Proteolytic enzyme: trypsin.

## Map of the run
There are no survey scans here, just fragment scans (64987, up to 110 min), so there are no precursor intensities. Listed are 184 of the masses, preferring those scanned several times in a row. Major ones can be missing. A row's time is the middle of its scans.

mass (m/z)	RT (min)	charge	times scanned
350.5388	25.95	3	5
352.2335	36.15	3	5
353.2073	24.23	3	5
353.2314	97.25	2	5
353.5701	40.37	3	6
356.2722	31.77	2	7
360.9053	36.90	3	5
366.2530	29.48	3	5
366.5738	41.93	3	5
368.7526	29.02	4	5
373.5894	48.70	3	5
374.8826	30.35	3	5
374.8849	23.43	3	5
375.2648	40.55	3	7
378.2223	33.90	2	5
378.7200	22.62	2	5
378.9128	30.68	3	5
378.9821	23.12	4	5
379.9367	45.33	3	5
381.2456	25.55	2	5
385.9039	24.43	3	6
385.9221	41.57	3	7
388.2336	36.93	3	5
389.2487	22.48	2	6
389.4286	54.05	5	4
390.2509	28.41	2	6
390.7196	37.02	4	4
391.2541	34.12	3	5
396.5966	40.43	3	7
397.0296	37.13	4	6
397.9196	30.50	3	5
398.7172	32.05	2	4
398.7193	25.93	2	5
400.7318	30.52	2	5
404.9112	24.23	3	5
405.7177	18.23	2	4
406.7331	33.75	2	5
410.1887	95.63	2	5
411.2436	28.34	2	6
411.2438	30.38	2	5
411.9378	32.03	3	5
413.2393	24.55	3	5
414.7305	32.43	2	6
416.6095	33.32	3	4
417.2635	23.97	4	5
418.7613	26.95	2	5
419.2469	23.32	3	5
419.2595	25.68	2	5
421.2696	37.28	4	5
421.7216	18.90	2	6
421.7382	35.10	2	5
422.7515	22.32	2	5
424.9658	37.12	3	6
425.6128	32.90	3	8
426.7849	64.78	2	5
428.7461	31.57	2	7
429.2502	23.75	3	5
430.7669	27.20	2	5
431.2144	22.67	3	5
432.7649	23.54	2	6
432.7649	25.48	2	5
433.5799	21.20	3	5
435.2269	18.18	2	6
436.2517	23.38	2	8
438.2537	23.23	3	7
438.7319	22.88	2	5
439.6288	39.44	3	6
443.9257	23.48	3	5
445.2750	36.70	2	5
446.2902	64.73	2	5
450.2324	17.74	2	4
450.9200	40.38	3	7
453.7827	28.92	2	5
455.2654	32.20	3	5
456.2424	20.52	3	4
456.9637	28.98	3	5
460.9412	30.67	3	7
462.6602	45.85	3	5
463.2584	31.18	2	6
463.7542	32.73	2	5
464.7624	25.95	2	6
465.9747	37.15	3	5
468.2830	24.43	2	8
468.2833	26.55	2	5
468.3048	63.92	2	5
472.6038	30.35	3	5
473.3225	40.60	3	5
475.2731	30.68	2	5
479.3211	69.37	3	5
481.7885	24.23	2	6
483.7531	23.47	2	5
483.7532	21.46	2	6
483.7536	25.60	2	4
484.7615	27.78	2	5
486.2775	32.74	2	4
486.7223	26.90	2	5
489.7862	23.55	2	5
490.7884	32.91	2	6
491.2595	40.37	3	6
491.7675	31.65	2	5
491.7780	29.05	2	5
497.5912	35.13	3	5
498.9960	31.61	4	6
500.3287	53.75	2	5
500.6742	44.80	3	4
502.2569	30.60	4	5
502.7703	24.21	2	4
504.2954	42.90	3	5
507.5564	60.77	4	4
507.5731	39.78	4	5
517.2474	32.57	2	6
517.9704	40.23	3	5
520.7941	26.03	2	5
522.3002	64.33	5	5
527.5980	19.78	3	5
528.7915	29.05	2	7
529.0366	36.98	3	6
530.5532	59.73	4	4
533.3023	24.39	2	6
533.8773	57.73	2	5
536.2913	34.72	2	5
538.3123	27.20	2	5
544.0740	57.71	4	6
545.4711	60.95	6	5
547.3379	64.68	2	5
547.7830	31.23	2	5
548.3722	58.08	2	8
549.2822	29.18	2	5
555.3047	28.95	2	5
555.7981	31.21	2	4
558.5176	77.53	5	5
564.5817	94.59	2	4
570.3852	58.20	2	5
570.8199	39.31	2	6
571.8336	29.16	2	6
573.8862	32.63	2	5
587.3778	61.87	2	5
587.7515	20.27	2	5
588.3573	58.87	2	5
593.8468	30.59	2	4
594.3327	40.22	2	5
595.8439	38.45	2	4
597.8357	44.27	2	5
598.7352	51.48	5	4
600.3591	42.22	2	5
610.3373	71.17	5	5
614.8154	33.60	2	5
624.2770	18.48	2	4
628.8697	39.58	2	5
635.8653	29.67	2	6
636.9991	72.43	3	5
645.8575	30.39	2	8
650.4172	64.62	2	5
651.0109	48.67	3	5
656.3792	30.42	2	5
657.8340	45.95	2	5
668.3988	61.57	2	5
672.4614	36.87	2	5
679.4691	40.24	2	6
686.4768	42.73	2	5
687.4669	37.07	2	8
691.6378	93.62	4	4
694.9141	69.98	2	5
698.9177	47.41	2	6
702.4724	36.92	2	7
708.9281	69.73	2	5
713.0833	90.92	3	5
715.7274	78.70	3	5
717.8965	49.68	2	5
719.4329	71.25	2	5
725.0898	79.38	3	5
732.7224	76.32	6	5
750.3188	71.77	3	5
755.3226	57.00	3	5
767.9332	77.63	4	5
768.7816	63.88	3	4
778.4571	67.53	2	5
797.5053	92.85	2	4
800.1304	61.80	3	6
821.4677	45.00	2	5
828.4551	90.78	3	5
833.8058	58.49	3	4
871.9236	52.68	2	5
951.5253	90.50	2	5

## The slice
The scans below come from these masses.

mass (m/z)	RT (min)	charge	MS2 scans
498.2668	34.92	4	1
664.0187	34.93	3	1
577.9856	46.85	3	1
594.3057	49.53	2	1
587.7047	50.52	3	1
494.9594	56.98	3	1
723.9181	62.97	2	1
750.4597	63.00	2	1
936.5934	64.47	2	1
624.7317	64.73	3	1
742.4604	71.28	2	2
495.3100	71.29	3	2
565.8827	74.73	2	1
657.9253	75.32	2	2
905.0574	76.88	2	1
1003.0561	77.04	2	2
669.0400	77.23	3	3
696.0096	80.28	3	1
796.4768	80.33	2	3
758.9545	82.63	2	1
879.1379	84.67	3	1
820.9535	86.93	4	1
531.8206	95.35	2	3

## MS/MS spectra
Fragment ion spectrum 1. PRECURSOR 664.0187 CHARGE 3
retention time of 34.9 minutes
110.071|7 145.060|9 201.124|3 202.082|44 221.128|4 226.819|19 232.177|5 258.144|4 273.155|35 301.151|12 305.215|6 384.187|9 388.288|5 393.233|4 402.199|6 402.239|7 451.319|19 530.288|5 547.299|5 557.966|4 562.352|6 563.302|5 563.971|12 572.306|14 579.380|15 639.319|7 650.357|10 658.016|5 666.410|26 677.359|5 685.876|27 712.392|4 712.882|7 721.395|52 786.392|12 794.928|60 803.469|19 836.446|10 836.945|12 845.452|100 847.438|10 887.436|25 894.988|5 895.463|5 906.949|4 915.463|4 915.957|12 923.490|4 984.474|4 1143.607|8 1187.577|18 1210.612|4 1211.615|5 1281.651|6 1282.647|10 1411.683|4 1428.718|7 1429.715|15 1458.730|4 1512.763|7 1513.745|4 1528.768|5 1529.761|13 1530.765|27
What it could be:
#1 SGGVTFAARPQDHSQK[TMTpro] - confident, 99%
Assigned peaks:
| m/z | ion |
|---|---|
| 110.071 | immonium H |
| 145.060 | b2 |
| 201.124 | internal-VT |
| 202.082 | b3 |
| 258.144 | internal-GVT |
| 273.155 | a4 |
| 301.151 | b4 |
| 305.215 | intact tag |
| 384.187 | b5-H2O |
| 393.233 | y4-H2O++ |
| 402.199 | b5 |
| 402.239 | y4++ |
| 451.319 | y1 |
| 562.352 | y2-NH3 |
| 563.302 | y7-H2O++ |
| 572.306 | y7++ |
| 579.380 | y2 |
| 650.357 | y8++ |
| 658.016 | prec-H2O+++ |
| 666.410 | y3 |
| 677.359 | y9-NH3++ |
| 685.876 | y9++ |
| 712.392 | y10-H2O++ |
| 712.882 | y10-NH3++ |
| 721.395 | y10++ |
| 794.928 | y11++ |
| 803.469 | y4 |
| 836.446 | y12-H2O++ |
| 836.945 | y12-NH3++ |
| 845.452 | y12++ |
| 847.438 | b9 |
| 894.988 | y13++ |
| 923.490 | y14++ |
| 1143.607 | y7 |
| 1187.577 | b12 |
| 1411.683 | b14 |

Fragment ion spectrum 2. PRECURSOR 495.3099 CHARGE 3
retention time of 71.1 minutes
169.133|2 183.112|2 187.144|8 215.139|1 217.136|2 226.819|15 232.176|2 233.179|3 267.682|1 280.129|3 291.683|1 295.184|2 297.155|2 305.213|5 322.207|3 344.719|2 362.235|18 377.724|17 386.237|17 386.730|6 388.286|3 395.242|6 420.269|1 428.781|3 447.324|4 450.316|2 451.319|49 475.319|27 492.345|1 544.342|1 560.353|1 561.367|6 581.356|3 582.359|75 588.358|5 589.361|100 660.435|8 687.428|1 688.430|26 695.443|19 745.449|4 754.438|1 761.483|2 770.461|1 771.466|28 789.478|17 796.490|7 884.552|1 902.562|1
What it could be:
#1 [TMTpro]-GLNVTIMK[TMTpro] - confident, 99%
Assigned peaks:
| m/z | ion |
|---|---|
| 187.144 | internal-TI-CO |
| 215.139 | internal-TI |
| 291.683 | y2++ |
| 305.213 | intact tag |
| 362.235 | b1 |
| 447.324 | a2 |
| 451.319 | y1 |
| 475.319 | b2 |
| 561.367 | a3 |
| 582.359 | y2 |
| 589.361 | b3 |
| 660.435 | a4 |
| 688.430 | b4 |
| 695.443 | y3 |
| 761.483 | a5 |
| 771.466 | b5-H2O |
| 789.478 | b5 |
| 796.490 | y4 |
| 884.552 | b6-H2O |
| 902.562 | b6 |

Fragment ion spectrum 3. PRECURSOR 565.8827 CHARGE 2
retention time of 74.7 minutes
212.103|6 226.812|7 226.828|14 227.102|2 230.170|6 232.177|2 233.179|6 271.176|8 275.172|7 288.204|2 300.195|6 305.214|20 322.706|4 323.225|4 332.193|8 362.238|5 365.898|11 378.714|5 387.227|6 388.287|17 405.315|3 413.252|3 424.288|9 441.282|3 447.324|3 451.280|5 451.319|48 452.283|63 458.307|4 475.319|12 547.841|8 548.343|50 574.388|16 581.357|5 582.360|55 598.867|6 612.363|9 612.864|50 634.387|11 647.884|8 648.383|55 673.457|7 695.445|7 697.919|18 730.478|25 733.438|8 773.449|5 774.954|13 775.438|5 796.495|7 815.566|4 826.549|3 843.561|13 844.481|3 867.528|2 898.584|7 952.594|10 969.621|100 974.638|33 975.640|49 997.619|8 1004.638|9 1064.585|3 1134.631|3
What it could be:
#1 [TMTpro]-GIVVGLIR - fairly confident, 90%
Assigned peaks:
| m/z | ion |
|---|---|
| 271.176 | y2-NH3 |
| 288.204 | y2 |
| 305.214 | intact tag |
| 362.238 | b1 |
| 441.282 | y4-NH3 |
| 447.324 | a2 |
| 458.307 | y4 |
| 475.319 | b2 |
| 574.388 | b3 |
| 673.457 | b4 |
| 730.478 | b5 |
| 815.566 | a6 |
| 843.561 | b6 |

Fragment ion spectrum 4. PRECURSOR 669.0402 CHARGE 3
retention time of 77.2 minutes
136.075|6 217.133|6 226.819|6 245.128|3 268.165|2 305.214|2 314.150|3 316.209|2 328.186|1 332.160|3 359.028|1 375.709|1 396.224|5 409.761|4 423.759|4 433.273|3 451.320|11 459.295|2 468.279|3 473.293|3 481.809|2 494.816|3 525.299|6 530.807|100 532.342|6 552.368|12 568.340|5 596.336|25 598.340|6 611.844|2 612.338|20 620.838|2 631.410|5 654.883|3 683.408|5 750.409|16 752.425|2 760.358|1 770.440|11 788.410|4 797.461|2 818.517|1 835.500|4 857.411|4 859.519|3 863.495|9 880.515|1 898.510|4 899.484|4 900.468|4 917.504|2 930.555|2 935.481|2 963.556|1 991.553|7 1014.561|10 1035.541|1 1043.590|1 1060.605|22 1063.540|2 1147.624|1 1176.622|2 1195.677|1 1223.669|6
What it could be:
#1 [TMTpro]-YGAPGLQPFSMTK[TMTpro] - confident, 99%
Assigned peaks:
| m/z | ion |
|---|---|
| 136.075 | immonium Y |
| 268.165 | internal-PGL |
| 305.214 | intact tag |
| 314.150 | internal-PFS-H2O |
| 332.160 | internal-PFS |
| 396.224 | internal-PGLQ |
| 451.320 | y1 |
| 468.279 | b1 |
| 525.299 | b2 |
| 552.368 | y2 |
| 568.340 | a3 |
| 596.336 | b3 |
| 683.408 | y3 |
| 750.409 | b5 |
| 752.425 | y4-H2O |
| 770.440 | y4 |
| 835.500 | a6 |
| 863.495 | b6 |
| 917.504 | y5 |
| 963.556 | a7 |
| 991.553 | b7 |
| 1014.561 | y6 |

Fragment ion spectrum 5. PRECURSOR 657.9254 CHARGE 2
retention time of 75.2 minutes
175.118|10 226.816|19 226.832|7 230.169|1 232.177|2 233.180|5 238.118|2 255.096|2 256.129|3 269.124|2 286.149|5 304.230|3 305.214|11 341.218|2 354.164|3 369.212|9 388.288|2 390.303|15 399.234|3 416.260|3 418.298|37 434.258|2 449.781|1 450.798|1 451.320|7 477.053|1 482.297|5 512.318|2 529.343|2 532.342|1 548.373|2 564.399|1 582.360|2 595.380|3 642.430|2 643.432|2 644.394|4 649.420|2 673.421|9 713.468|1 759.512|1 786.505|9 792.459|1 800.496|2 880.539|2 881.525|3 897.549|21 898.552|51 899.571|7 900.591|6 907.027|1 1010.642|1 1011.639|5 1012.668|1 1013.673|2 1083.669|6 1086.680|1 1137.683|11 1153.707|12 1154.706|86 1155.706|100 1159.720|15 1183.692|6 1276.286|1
What it could be:
#1 [TMTpro]-LPSAIILQR - confident, 99%
Assigned peaks:
| m/z | ion |
|---|---|
| 175.118 | y1 |
| 238.118 | internal-PSA-H2O |
| 256.129 | internal-PSA |
| 286.149 | y2-NH3 |
| 305.214 | intact tag |
| 369.212 | internal-PSAI |
| 390.303 | a1 |
| 399.234 | y3-NH3 |
| 416.260 | y3 |
| 418.298 | b1 |
| 482.297 | internal-PSAII |
| 512.318 | y4-NH3 |
| 529.343 | y4 |
| 595.380 | internal-PSAIIL |
| 642.430 | y5 |
| 673.421 | b4 |
| 713.468 | y6 |
| 786.505 | b5 |
| 800.496 | y7 |
| 897.549 | y8 |
| 1012.668 | b7 |

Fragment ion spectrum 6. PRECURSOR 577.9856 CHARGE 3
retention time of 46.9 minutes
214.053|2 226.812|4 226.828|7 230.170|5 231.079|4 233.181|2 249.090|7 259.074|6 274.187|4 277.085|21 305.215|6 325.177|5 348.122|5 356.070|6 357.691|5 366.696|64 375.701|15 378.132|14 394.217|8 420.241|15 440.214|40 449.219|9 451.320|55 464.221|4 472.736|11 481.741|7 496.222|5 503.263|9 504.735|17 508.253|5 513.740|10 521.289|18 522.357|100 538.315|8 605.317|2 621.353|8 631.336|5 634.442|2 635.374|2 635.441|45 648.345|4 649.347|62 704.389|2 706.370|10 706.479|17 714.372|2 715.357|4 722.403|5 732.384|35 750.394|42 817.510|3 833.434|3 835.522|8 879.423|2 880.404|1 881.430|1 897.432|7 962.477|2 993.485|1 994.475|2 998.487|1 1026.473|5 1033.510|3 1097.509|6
What it could be:
#1 [TMTpro]-DTQTM[Oxidation]EALAK[TMTpro] - confident, 99%
Assigned peaks:
| m/z | ion |
|---|---|
| 231.079 | internal-TM[Oxidation]-H2O |
| 249.090 | internal-TM[Oxidation] |
| 259.074 | internal-M[Oxidation]E-H2O |
| 277.085 | internal-M[Oxidation]E |
| 305.215 | intact tag |
| 348.122 | internal-M[Oxidation]EA |
| 378.132 | internal-TM[Oxidation]E |
| 420.241 | b1 |
| 451.320 | y1 |
| 521.289 | b2 |
| 522.357 | y2 |
| 621.353 | a3 |
| 631.336 | b3-H2O |
| 635.441 | y3 |
| 648.345 | y9-NH3++ |
| 649.347 | b3 |
| 706.479 | y4 |
| 722.403 | a4 |
| 732.384 | b4-H2O |
| 750.394 | b4 |
| 817.510 | y5-H2O |
| 833.434 | b5-CH4SO |
| 835.522 | y5 |
| 879.423 | b5-H2O |
| 880.404 | b5-NH3 |
| 897.432 | b5 |
| 962.477 | b6-CH4SO |
| 1026.473 | b6 |
| 1033.510 | b7-CH4SO |
| 1097.509 | b7 |

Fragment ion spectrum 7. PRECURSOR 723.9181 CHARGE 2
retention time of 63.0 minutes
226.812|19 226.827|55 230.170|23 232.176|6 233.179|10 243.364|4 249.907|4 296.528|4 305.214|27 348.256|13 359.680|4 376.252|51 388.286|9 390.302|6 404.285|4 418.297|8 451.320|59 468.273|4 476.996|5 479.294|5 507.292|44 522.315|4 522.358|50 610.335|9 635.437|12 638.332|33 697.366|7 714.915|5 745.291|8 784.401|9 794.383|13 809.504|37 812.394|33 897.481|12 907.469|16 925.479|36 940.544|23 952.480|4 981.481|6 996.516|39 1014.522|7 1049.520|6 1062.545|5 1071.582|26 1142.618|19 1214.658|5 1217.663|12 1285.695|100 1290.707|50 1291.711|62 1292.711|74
What it could be:
#1 [TMTpro]-AMMSSLAK[TMTpro] - confident, 99%
Assigned peaks:
| m/z | ion |
|---|---|
| 305.214 | intact tag |
| 348.256 | a1 |
| 376.252 | b1 |
| 451.320 | y1 |
| 479.294 | a2 |
| 507.292 | b2 |
| 522.358 | y2 |
| 610.335 | a3 |
| 635.437 | y3 |
| 638.332 | b3 |
| 714.915 | prec-H2O++ |
| 784.401 | a5 |
| 794.383 | b5-H2O |
| 809.504 | y5 |
| 812.394 | b5 |
| 897.481 | a6 |
| 907.469 | b6-H2O |
| 925.479 | b6 |
| 940.544 | y6 |
| 996.516 | b7 |
| 1071.582 | y7 |

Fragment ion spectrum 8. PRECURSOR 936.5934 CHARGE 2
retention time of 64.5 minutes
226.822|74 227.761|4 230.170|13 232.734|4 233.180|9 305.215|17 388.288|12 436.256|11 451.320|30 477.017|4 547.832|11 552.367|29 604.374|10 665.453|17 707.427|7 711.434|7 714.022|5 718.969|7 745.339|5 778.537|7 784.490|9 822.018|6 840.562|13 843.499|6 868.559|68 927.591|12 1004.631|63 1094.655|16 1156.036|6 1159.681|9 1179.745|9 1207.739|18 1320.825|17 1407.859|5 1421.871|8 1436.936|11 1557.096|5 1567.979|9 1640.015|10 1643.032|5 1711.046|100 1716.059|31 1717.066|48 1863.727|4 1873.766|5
What it could be:
#1 [TMTpro]-MK[TMTpro]PEILTK[TMTpro] - confident, 99%
Assigned peaks:
| m/z | ion |
|---|---|
| 305.215 | intact tag |
| 436.256 | b1 |
| 451.320 | y1 |
| 547.832 | b4++ |
| 552.367 | y2 |
| 604.374 | b5++ |
| 665.453 | y3 |
| 711.434 | b7++ |
| 718.969 | y7++ |
| 778.537 | y4 |
| 840.562 | a2 |
| 868.559 | b2 |
| 927.591 | prec-H2O++ |
| 1004.631 | y6 |
| 1094.655 | b4 |
| 1179.745 | a5 |
| 1207.739 | b5 |
| 1320.825 | b6 |
| 1421.871 | b7 |
| 1436.936 | y7 |

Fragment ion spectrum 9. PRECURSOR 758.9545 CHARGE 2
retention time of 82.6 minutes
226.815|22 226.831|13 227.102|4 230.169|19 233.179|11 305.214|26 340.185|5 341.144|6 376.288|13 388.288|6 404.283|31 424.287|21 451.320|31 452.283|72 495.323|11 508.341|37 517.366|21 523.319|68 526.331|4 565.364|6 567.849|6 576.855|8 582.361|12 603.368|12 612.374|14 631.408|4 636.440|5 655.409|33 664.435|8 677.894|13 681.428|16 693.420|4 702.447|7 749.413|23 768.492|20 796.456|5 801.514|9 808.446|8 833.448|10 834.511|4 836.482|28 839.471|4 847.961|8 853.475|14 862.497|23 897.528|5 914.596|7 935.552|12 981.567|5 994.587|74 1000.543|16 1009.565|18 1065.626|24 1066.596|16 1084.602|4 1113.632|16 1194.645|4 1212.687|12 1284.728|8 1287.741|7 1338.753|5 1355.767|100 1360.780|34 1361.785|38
What it could be:
#1 [TMTpro]-FAPELFGK[TMTpro] - confident, 99%
Assigned peaks:
| m/z | ion |
|---|---|
| 227.102 | internal-PE |
| 305.214 | intact tag |
| 340.185 | internal-PEL |
| 424.287 | a1 |
| 451.320 | y1 |
| 452.283 | b1 |
| 495.323 | a2 |
| 508.341 | y2 |
| 523.319 | b2 |
| 655.409 | y3 |
| 749.413 | b4 |
| 768.492 | y4 |
| 862.497 | b5 |
| 897.528 | y5 |
| 981.567 | a6 |
| 994.587 | y6 |
| 1009.565 | b6 |
| 1065.626 | y7 |
| 1066.596 | b7 |

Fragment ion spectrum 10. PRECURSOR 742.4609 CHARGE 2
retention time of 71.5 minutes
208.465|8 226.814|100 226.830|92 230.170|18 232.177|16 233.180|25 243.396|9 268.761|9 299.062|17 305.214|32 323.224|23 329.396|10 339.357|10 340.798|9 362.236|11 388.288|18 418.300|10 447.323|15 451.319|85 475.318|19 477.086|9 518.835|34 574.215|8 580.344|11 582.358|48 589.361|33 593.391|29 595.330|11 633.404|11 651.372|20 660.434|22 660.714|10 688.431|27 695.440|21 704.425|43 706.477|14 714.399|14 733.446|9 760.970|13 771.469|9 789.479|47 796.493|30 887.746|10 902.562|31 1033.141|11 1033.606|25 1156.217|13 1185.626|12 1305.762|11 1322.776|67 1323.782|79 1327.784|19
Same neutral mass as scan 2, at another charge and at about the same time. Shared peaks include that scan's b3, b4, b5, b6, y1, y2, y3 and y4.
What it could be:
#1 [TMTpro]-GLNVTIMK[TMTpro] - confident, 99%
Assigned peaks:
| m/z | ion |
|---|---|
| 305.214 | intact tag |
| 362.236 | b1 |
| 447.323 | a2 |
| 451.319 | y1 |
| 475.318 | b2 |
| 582.358 | y2 |
| 589.361 | b3 |
| 660.434 | a4 |
| 688.431 | b4 |
| 695.440 | y3 |
| 733.446 | prec-H2O++ |
| 771.469 | b5-H2O |
| 789.479 | b5 |
| 796.493 | y4 |
| 902.562 | b6 |
| 1033.606 | b7 |

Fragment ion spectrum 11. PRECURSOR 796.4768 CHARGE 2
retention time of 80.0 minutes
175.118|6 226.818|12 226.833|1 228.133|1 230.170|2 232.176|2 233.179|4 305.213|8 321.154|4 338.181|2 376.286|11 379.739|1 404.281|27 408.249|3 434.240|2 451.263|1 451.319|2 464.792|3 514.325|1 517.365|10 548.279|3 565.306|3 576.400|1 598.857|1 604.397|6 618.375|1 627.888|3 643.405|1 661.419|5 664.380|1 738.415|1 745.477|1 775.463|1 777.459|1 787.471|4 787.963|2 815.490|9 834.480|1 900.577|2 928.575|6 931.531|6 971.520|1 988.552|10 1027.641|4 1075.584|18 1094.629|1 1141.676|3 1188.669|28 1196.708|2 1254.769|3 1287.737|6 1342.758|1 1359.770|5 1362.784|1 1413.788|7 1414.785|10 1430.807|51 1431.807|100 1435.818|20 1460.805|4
What it could be:
#1 [TMTpro]-VLSGPGLVNLYR - confident, 99%
Assigned peaks:
| m/z | ion |
|---|---|
| 175.118 | y1 |
| 228.133 | internal-NL |
| 305.213 | intact tag |
| 321.154 | y2-NH3 |
| 338.181 | y2 |
| 376.286 | a1 |
| 404.281 | b1 |
| 434.240 | y3-NH3 |
| 451.263 | y3 |
| 517.365 | b2 |
| 548.279 | y4-NH3 |
| 565.306 | y4 |
| 576.400 | a3 |
| 604.397 | b3 |
| 643.405 | b4-H2O |
| 661.419 | b4 |
| 664.380 | y5 |
| 777.459 | y6 |
| 787.471 | prec-H2O++ |
| 787.963 | prec-NH3++ |
| 815.490 | b6 |
| 834.480 | y7 |
| 900.577 | a7 |
| 928.575 | b7 |
| 931.531 | y8 |
| 971.520 | y9-NH3 |
| 988.552 | y9 |
| 1027.641 | b8 |
| 1075.584 | y10 |
| 1141.676 | b9 |
| 1188.669 | y11 |
| 1254.769 | b10 |

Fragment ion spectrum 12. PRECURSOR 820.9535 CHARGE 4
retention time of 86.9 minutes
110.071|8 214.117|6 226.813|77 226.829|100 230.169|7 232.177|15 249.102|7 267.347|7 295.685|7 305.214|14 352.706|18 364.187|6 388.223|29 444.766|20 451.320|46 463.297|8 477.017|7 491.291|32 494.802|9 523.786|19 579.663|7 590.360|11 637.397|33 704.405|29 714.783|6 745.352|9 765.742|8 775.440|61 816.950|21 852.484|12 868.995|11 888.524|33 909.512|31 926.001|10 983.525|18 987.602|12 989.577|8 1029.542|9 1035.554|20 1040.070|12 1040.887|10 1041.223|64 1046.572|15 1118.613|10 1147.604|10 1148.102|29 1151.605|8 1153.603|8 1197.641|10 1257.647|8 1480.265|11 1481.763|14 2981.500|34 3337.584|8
What it could be:
#1 [TMTpro]-WVNALVSELNDK[TMTpro]EQHGSQWK[TMTpro] - confident, 99%
Assigned peaks:
| m/z | ion |
|---|---|
| 110.071 | immonium H |
| 305.214 | intact tag |
| 451.320 | y1 |
| 463.297 | a1 |
| 491.291 | b1 |
| 523.786 | y6++ |
| 590.360 | b2 |
| 637.397 | y2 |
| 704.405 | b3 |
| 775.440 | b4 |
| 852.484 | y4 |
| 888.524 | b5 |
| 909.512 | y5 |
| 926.001 | y10++ |
| 987.602 | b6 |
| 989.577 | b12++ |
| 1029.542 | y6-NH3 |
| 1046.572 | y6 |
| 1147.604 | y14++ |

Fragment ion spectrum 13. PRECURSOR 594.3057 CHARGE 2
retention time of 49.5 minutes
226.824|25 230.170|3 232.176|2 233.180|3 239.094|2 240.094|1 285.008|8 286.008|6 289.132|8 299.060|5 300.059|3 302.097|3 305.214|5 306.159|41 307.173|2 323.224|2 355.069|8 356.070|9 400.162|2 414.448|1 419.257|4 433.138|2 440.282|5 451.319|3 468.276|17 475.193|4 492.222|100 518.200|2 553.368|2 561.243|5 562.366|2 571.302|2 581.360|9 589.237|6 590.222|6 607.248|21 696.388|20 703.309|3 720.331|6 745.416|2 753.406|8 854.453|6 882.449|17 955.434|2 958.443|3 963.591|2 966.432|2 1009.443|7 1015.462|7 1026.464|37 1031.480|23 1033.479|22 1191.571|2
What it could be:
#1 [TMTpro]-YLN[Deamidated]GEMR - confident, 99%
Assigned peaks:
| m/z | ion |
|---|---|
| 289.132 | y2-NH3 |
| 302.097 | internal-N[Deamidated]GE |
| 305.214 | intact tag |
| 306.159 | y2 |
| 433.138 | internal-N[Deamidated]GEM |
| 440.282 | a1 |
| 468.276 | b1 |
| 475.193 | y4-NH3 |
| 492.222 | y4 |
| 553.368 | a2 |
| 581.360 | b2 |
| 589.237 | y5-H2O |
| 590.222 | y5-NH3 |
| 607.248 | y5 |
| 696.388 | b3 |
| 703.309 | y6-NH3 |
| 720.331 | y6 |
| 753.406 | b4 |
| 854.453 | a5 |
| 882.449 | b5 |

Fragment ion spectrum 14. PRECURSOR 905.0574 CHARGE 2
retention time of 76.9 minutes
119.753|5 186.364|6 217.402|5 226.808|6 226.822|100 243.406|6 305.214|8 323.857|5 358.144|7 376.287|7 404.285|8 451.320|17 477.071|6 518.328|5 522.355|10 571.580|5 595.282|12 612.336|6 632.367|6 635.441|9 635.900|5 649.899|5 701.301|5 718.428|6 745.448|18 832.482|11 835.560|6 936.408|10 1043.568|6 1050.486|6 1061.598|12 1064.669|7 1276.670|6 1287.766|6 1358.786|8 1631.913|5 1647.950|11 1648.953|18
What it could be:
#1 [TMTpro]-VNNLTQSILAK[TMTpro] - confident, 99%
Assigned peaks:
| m/z | ion |
|---|---|
| 305.214 | intact tag |
| 376.287 | a1 |
| 404.285 | b1 |
| 451.320 | y1 |
| 518.328 | b2 |
| 522.355 | y2 |
| 632.367 | b3 |
| 635.441 | y3 |
| 745.448 | b4 |
| 835.560 | y5 |
| 1043.568 | b7-H2O |
| 1061.598 | b7 |
| 1064.669 | y7 |
| 1287.766 | b9 |
| 1358.786 | b10 |

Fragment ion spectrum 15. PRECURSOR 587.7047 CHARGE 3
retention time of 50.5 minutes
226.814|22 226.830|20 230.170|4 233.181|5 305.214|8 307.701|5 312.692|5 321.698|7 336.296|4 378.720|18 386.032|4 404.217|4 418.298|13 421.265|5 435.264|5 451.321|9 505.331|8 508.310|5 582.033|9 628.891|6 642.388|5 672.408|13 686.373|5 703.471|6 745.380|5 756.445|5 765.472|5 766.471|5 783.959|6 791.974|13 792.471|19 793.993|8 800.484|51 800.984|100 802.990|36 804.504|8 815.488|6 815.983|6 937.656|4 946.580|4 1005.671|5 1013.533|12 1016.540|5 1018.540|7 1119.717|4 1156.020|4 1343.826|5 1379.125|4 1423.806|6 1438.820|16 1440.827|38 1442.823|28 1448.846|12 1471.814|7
What it could be:
#1 [TMTpro]-LSHNIATLK[TMTpro]R - confident, 99%
Assigned peaks:
| m/z | ion |
|---|---|
| 305.214 | intact tag |
| 312.692 | b3-H2O++ |
| 321.698 | b3++ |
| 378.720 | b4++ |
| 418.298 | b1 |
| 435.264 | b5++ |
| 505.331 | b2 |
| 582.033 | prec-NH3+++ |
| 628.891 | y8++ |
| 642.388 | b3 |
| 672.408 | y9++ |
| 703.471 | y3-NH3 |
| 793.993 | b9++ |
| 1005.671 | y6 |
| 1119.717 | y7 |

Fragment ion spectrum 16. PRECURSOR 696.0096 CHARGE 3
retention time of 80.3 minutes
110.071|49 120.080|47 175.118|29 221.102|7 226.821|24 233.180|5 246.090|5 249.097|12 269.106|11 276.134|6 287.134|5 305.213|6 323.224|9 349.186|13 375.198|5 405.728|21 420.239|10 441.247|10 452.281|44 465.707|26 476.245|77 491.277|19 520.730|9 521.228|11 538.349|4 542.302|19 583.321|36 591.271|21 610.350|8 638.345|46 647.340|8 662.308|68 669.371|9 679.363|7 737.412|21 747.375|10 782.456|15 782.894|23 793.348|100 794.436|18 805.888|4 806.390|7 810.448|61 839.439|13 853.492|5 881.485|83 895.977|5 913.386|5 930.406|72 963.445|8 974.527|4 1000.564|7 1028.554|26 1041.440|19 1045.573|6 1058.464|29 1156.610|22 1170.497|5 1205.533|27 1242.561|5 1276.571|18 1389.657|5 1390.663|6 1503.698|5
What it could be:
#1 [TMTpro]-FMNLAFQHMADTAER - confident, 99%
Assigned peaks:
| m/z | ion |
|---|---|
| 110.071 | immonium H |
| 120.080 | immonium F |
| 175.118 | y1 |
| 246.090 | internal-MN |
| 269.106 | internal-HM |
| 276.134 | internal-FQ |
| 287.134 | y2-NH3 |
| 305.213 | intact tag |
| 375.198 | y3 |
| 452.281 | b1 |
| 465.707 | y8++ |
| 476.245 | y4 |
| 520.730 | y9-H2O++ |
| 521.228 | y9-NH3++ |
| 583.321 | b2 |
| 591.271 | y5 |
| 647.340 | b8++ |
| 662.308 | y6 |
| 669.371 | a3 |
| 782.456 | a4 |
| 793.348 | y7 |
| 805.888 | b11++ |
| 806.390 | b11++ iso1 |
| 810.448 | b4 |
| 853.492 | a5 |
| 881.485 | b5 |
| 913.386 | y8-NH3 |
| 930.406 | y8 |
| 1000.564 | a6 |
| 1028.554 | b6 |
| 1041.440 | y9-NH3 |
| 1058.464 | y9 |
| 1156.610 | b7 |
| 1205.533 | y10 |
| 1276.571 | y11 |
| 1389.657 | y12 |
| 1390.663 | y12 iso1 |
| 1503.698 | y13 |

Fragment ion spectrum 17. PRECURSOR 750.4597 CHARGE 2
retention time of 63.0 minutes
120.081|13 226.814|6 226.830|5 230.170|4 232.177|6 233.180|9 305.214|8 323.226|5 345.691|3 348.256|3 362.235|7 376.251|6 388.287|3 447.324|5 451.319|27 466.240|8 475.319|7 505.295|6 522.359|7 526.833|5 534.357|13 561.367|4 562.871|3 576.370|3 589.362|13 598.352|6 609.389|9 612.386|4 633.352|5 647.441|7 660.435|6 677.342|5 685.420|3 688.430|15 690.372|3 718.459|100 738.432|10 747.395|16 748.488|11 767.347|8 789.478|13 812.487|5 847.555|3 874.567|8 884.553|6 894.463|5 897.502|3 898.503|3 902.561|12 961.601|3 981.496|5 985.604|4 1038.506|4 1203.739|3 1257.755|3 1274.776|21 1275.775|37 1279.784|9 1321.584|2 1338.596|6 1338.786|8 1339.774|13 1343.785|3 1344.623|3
Compared with scan 2, this peptide measures about 16.00 Da heavier. Recurring here: that scan's b1, b2, b3, b4, b5, b6 and y1. Moved by the same mass: that scan's y2 to 598.352, y4 to 812.487.
What it could be:
#1 [TMTpro]-GLNVTIM[Oxidation]K[TMTpro] - confident, 99%
Assigned peaks:
| m/z | ion |
|---|---|
| 305.214 | intact tag |
| 362.235 | b1 |
| 447.324 | a2 |
| 451.319 | y1 |
| 475.319 | b2 |
| 534.357 | y2-CH4SO |
| 561.367 | a3 |
| 589.362 | b3 |
| 598.352 | y2 |
| 647.441 | y3-CH4SO |
| 660.435 | a4 |
| 688.430 | b4 |
| 718.459 | prec-CH4SO++ |
| 748.488 | y4-CH4SO |
| 789.478 | b5 |
| 812.487 | y4 |
| 847.555 | y5-CH4SO |
| 874.567 | a6 |
| 884.553 | b6-H2O |
| 902.561 | b6 |
| 961.601 | y6-CH4SO |
| 985.604 | b7-CH4SO |

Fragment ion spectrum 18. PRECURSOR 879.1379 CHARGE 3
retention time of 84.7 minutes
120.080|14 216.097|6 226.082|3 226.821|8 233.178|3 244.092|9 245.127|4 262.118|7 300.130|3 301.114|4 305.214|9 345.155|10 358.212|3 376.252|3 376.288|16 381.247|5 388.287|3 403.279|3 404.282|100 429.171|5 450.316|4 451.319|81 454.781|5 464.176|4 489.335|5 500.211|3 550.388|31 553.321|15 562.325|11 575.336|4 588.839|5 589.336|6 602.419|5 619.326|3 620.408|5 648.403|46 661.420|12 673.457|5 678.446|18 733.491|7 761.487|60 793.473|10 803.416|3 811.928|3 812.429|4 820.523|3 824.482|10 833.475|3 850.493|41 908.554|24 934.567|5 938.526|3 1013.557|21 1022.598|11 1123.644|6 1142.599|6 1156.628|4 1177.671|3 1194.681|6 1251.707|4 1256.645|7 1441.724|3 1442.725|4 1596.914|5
What it could be:
#1 [TMTpro]-VPFIFNTAGQNEYGDQVK[TMTpro] - confident, 99%
Assigned peaks:
| m/z | ion |
|---|---|
| 120.080 | immonium F |
| 216.097 | internal-NT |
| 226.082 | internal-NE-H2O |
| 244.092 | internal-NE |
| 245.127 | internal-PF |
| 262.118 | internal-FN |
| 300.130 | internal-GQN |
| 301.114 | internal-GDQ |
| 305.214 | intact tag |
| 358.212 | internal-PFI |
| 376.288 | a1 |
| 404.282 | b1 |
| 429.171 | internal-GQNE |
| 451.319 | y1 |
| 464.176 | internal-NEYG |
| 550.388 | y2 |
| 619.326 | internal-PFIFN |
| 620.408 | a3 |
| 648.403 | b3 |
| 661.420 | y3-NH3 |
| 678.446 | y3 |
| 733.491 | a4 |
| 761.487 | b4 |
| 793.473 | y4 |
| 833.475 | y5-NH3 |
| 850.493 | y5 |
| 908.554 | b5 |
| 1013.557 | y6 |
| 1022.598 | b6 |
| 1123.644 | b7 |
| 1142.599 | y7 |
| 1194.681 | b8 |
| 1251.707 | b9 |
| 1256.645 | y8 |
| 1441.724 | y10 |
| 1442.725 | y10 iso1 |
Likely also present: [TMTpro]-ALIAFNPEFK[TMTpro] [z=2] - b2 489.335, b3 602.419, b4 673.457, b5 820.523, y4 824.482, b6 934.567, y5 938.526, y7 1156.628

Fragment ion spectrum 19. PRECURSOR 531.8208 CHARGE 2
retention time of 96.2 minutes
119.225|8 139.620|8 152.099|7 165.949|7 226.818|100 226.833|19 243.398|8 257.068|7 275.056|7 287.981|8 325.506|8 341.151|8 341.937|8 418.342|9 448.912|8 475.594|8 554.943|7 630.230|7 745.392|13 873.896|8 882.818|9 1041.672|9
What it could be: no reliable match

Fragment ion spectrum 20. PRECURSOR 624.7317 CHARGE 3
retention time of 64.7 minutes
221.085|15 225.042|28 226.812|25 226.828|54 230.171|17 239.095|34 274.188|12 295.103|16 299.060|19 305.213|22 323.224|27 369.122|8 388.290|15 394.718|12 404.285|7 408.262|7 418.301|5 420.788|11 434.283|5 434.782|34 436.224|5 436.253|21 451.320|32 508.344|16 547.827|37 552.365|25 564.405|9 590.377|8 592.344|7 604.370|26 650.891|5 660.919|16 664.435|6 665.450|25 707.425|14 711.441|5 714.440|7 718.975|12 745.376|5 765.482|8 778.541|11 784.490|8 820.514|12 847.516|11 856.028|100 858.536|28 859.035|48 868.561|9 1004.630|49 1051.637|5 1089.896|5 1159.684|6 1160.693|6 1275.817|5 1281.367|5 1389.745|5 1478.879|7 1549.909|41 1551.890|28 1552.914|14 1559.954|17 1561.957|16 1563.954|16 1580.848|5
The same neutral mass as scan 8, in a different charge state and at about the same time. Recurring here: that scan's b5++, b7++, y1, y2, y3, y4, y6 and y7++.
What it could be:
#1 [TMTpro]-MK[TMTpro]PEILTK[TMTpro] - confident, 99%
Assigned peaks:
| m/z | ion |
|---|---|
| 305.213 | intact tag |
| 408.262 | a1 |
| 434.782 | b2++ |
| 436.253 | b1 |
| 451.320 | y1 |
| 547.827 | b4++ |
| 552.365 | y2 |
| 604.370 | b5++ |
| 660.919 | b6++ |
| 665.450 | y3 |
| 711.441 | b7++ |
| 718.975 | y7++ |
| 778.541 | y4 |
| 868.561 | b2 |
| 1004.630 | y6 |

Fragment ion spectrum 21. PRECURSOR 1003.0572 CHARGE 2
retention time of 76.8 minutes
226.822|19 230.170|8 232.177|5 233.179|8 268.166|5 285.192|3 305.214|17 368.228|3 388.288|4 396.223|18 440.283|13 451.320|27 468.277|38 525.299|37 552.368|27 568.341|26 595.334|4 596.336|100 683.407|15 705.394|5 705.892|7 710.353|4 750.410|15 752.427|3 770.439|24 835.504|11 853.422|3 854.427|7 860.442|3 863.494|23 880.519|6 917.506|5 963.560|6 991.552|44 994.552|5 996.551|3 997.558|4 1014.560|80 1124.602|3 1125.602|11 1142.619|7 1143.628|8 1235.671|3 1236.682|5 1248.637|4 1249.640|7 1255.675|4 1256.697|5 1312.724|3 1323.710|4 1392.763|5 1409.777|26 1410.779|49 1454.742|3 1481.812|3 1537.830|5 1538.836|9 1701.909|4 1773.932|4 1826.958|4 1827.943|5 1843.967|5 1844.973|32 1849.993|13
The same neutral mass as scan 4, in a different charge state and at about the same time. Shared peaks include scan 4's b6, b7, y1, y2, y3, y4, y5 and y6.
What it could be:
#1 [TMTpro]-YGAPGLQPFSMTK[TMTpro] - confident, 99%
Assigned peaks:
| m/z | ion |
|---|---|
| 268.166 | internal-PGL |
| 305.214 | intact tag |
| 396.223 | internal-PGLQ |
| 440.283 | a1 |
| 451.320 | y1 |
| 468.277 | b1 |
| 525.299 | b2 |
| 552.368 | y2 |
| 568.341 | a3 |
| 596.336 | b3 |
| 683.407 | y3 |
| 705.394 | y10++ |
| 705.892 | y10++ iso1 |
| 750.410 | b5 |
| 752.427 | y4-H2O |
| 770.439 | y4 |
| 835.504 | a6 |
| 863.494 | b6 |
| 917.506 | y5 |
| 963.560 | a7 |
| 991.552 | b7 |
| 994.552 | prec-NH3++ |
| 996.551 | y6-H2O |
| 997.558 | y6-H2O iso1 |
| 1014.560 | y6 |
| 1124.602 | y7-H2O |
| 1125.602 | y7-NH3 |
| 1142.619 | y7 |
| 1143.628 | y7 iso1 |
| 1235.671 | b9 |
| 1312.724 | y9 |
| 1409.777 | y10 |
| 1537.830 | y12 |

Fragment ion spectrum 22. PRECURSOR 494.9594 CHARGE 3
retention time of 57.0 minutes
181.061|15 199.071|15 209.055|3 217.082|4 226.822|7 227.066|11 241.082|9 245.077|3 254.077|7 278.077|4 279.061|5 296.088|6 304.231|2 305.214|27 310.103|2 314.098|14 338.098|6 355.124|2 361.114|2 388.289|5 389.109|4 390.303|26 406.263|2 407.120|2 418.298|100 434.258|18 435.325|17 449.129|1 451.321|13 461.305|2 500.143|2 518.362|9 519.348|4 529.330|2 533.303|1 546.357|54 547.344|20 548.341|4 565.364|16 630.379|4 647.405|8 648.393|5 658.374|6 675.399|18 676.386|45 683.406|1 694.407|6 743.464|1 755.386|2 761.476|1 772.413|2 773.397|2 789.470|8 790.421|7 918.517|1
What it could be:
#1 [TMTpro]-EIELENK[TMTpro] - confident, 99%
Assigned peaks:
| m/z | ion |
|---|---|
| 305.214 | intact tag |
| 406.263 | a1 |
| 434.258 | b1 |
| 451.321 | y1 |
| 519.348 | a2 |
| 529.330 | b2-H2O |
| 547.344 | b2 |
| 548.341 | y2-NH3 |
| 565.364 | y2 |
| 648.393 | a3 |
| 658.374 | b3-H2O |
| 676.386 | b3 |
| 694.407 | y3 |
| 761.476 | a4 |
| 789.470 | b4 |
| 918.517 | b5 |

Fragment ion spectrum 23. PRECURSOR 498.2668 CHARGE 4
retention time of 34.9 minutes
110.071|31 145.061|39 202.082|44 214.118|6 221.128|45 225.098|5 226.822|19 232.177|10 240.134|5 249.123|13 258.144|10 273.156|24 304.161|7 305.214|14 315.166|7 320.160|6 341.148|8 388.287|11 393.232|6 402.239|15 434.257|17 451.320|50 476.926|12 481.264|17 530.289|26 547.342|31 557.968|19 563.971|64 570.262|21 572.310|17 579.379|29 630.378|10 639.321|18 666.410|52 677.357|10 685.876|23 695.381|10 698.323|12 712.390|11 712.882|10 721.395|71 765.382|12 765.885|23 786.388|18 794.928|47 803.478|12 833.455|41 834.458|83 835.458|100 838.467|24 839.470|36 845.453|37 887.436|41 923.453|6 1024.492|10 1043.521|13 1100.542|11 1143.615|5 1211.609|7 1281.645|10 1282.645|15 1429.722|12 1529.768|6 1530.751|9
The same neutral mass as scan 1, at another charge and at about the same time. Recurring here: that scan's y3, y4++, y7, y7++, y9++, y10++, y11++ and y12++.
What it could be:
#1 SGGVTFAARPQDHSQK[TMTpro] - confident, 99%
Assigned peaks:
| m/z | ion |
|---|---|
| 110.071 | immonium H |
| 145.061 | b2 |
| 202.082 | b3 |
| 214.118 | internal-GGV |
| 221.128 | internal-TF-CO |
| 225.098 | internal-HS |
| 240.134 | internal-GVT-H2O |
| 249.123 | internal-TF |
| 258.144 | internal-GVT |
| 305.214 | intact tag |
| 315.166 | internal-GGVT |
| 320.160 | internal-TFA |
| 341.148 | internal-PQD |
| 393.232 | y4-H2O++ |
| 402.239 | y4++ |
| 451.320 | y1 |
| 481.264 | y10+++ |
| 530.289 | y11+++ |
| 563.971 | y12+++ |
| 572.310 | y7++ |
| 579.379 | y2 |
| 666.410 | y3 |
| 677.357 | y9-NH3++ |
| 685.876 | y9++ |
| 712.390 | y10-H2O++ |
| 712.882 | y10-NH3++ |
| 721.395 | y10++ |
| 794.928 | y11++ |
| 845.453 | y12++ |
| 1143.615 | y7 |

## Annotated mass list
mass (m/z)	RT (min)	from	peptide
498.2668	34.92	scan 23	SGGVTFAARPQDHSQK[TMTpro]
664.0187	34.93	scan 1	SGGVTFAARPQDHSQK[TMTpro]
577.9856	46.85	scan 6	[TMTpro]-DTQTM[Oxidation]EALAK[TMTpro]
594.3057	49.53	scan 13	[TMTpro]-YLN[Deamidated]GEMR
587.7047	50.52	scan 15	[TMTpro]-LSHNIATLK[TMTpro]R
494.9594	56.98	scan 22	[TMTpro]-EIELENK[TMTpro]
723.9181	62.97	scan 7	[TMTpro]-AMMSSLAK[TMTpro]
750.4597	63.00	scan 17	[TMTpro]-GLNVTIM[Oxidation]K[TMTpro]
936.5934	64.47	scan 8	[TMTpro]-MK[TMTpro]PEILTK[TMTpro]
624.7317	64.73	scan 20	[TMTpro]-MK[TMTpro]PEILTK[TMTpro]
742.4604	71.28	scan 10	[TMTpro]-GLNVTIMK[TMTpro]
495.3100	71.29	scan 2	[TMTpro]-GLNVTIMK[TMTpro]
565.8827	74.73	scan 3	[TMTpro]-GIVVGLIR
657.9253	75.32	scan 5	[TMTpro]-LPSAIILQR
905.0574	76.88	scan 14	[TMTpro]-VNNLTQSILAK[TMTpro]
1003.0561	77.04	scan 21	[TMTpro]-YGAPGLQPFSMTK[TMTpro]
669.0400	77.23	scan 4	[TMTpro]-YGAPGLQPFSMTK[TMTpro]
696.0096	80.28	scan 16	[TMTpro]-FMNLAFQHMADTAER
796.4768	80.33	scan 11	[TMTpro]-VLSGPGLVNLYR
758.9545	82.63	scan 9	[TMTpro]-FAPELFGK[TMTpro]
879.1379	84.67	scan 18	[TMTpro]-VPFIFNTAGQNEYGDQVK[TMTpro]
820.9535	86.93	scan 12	[TMTpro]-WVNALVSELNDK[TMTpro]EQHGSQWK[TMTpro]
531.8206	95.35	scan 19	unassigned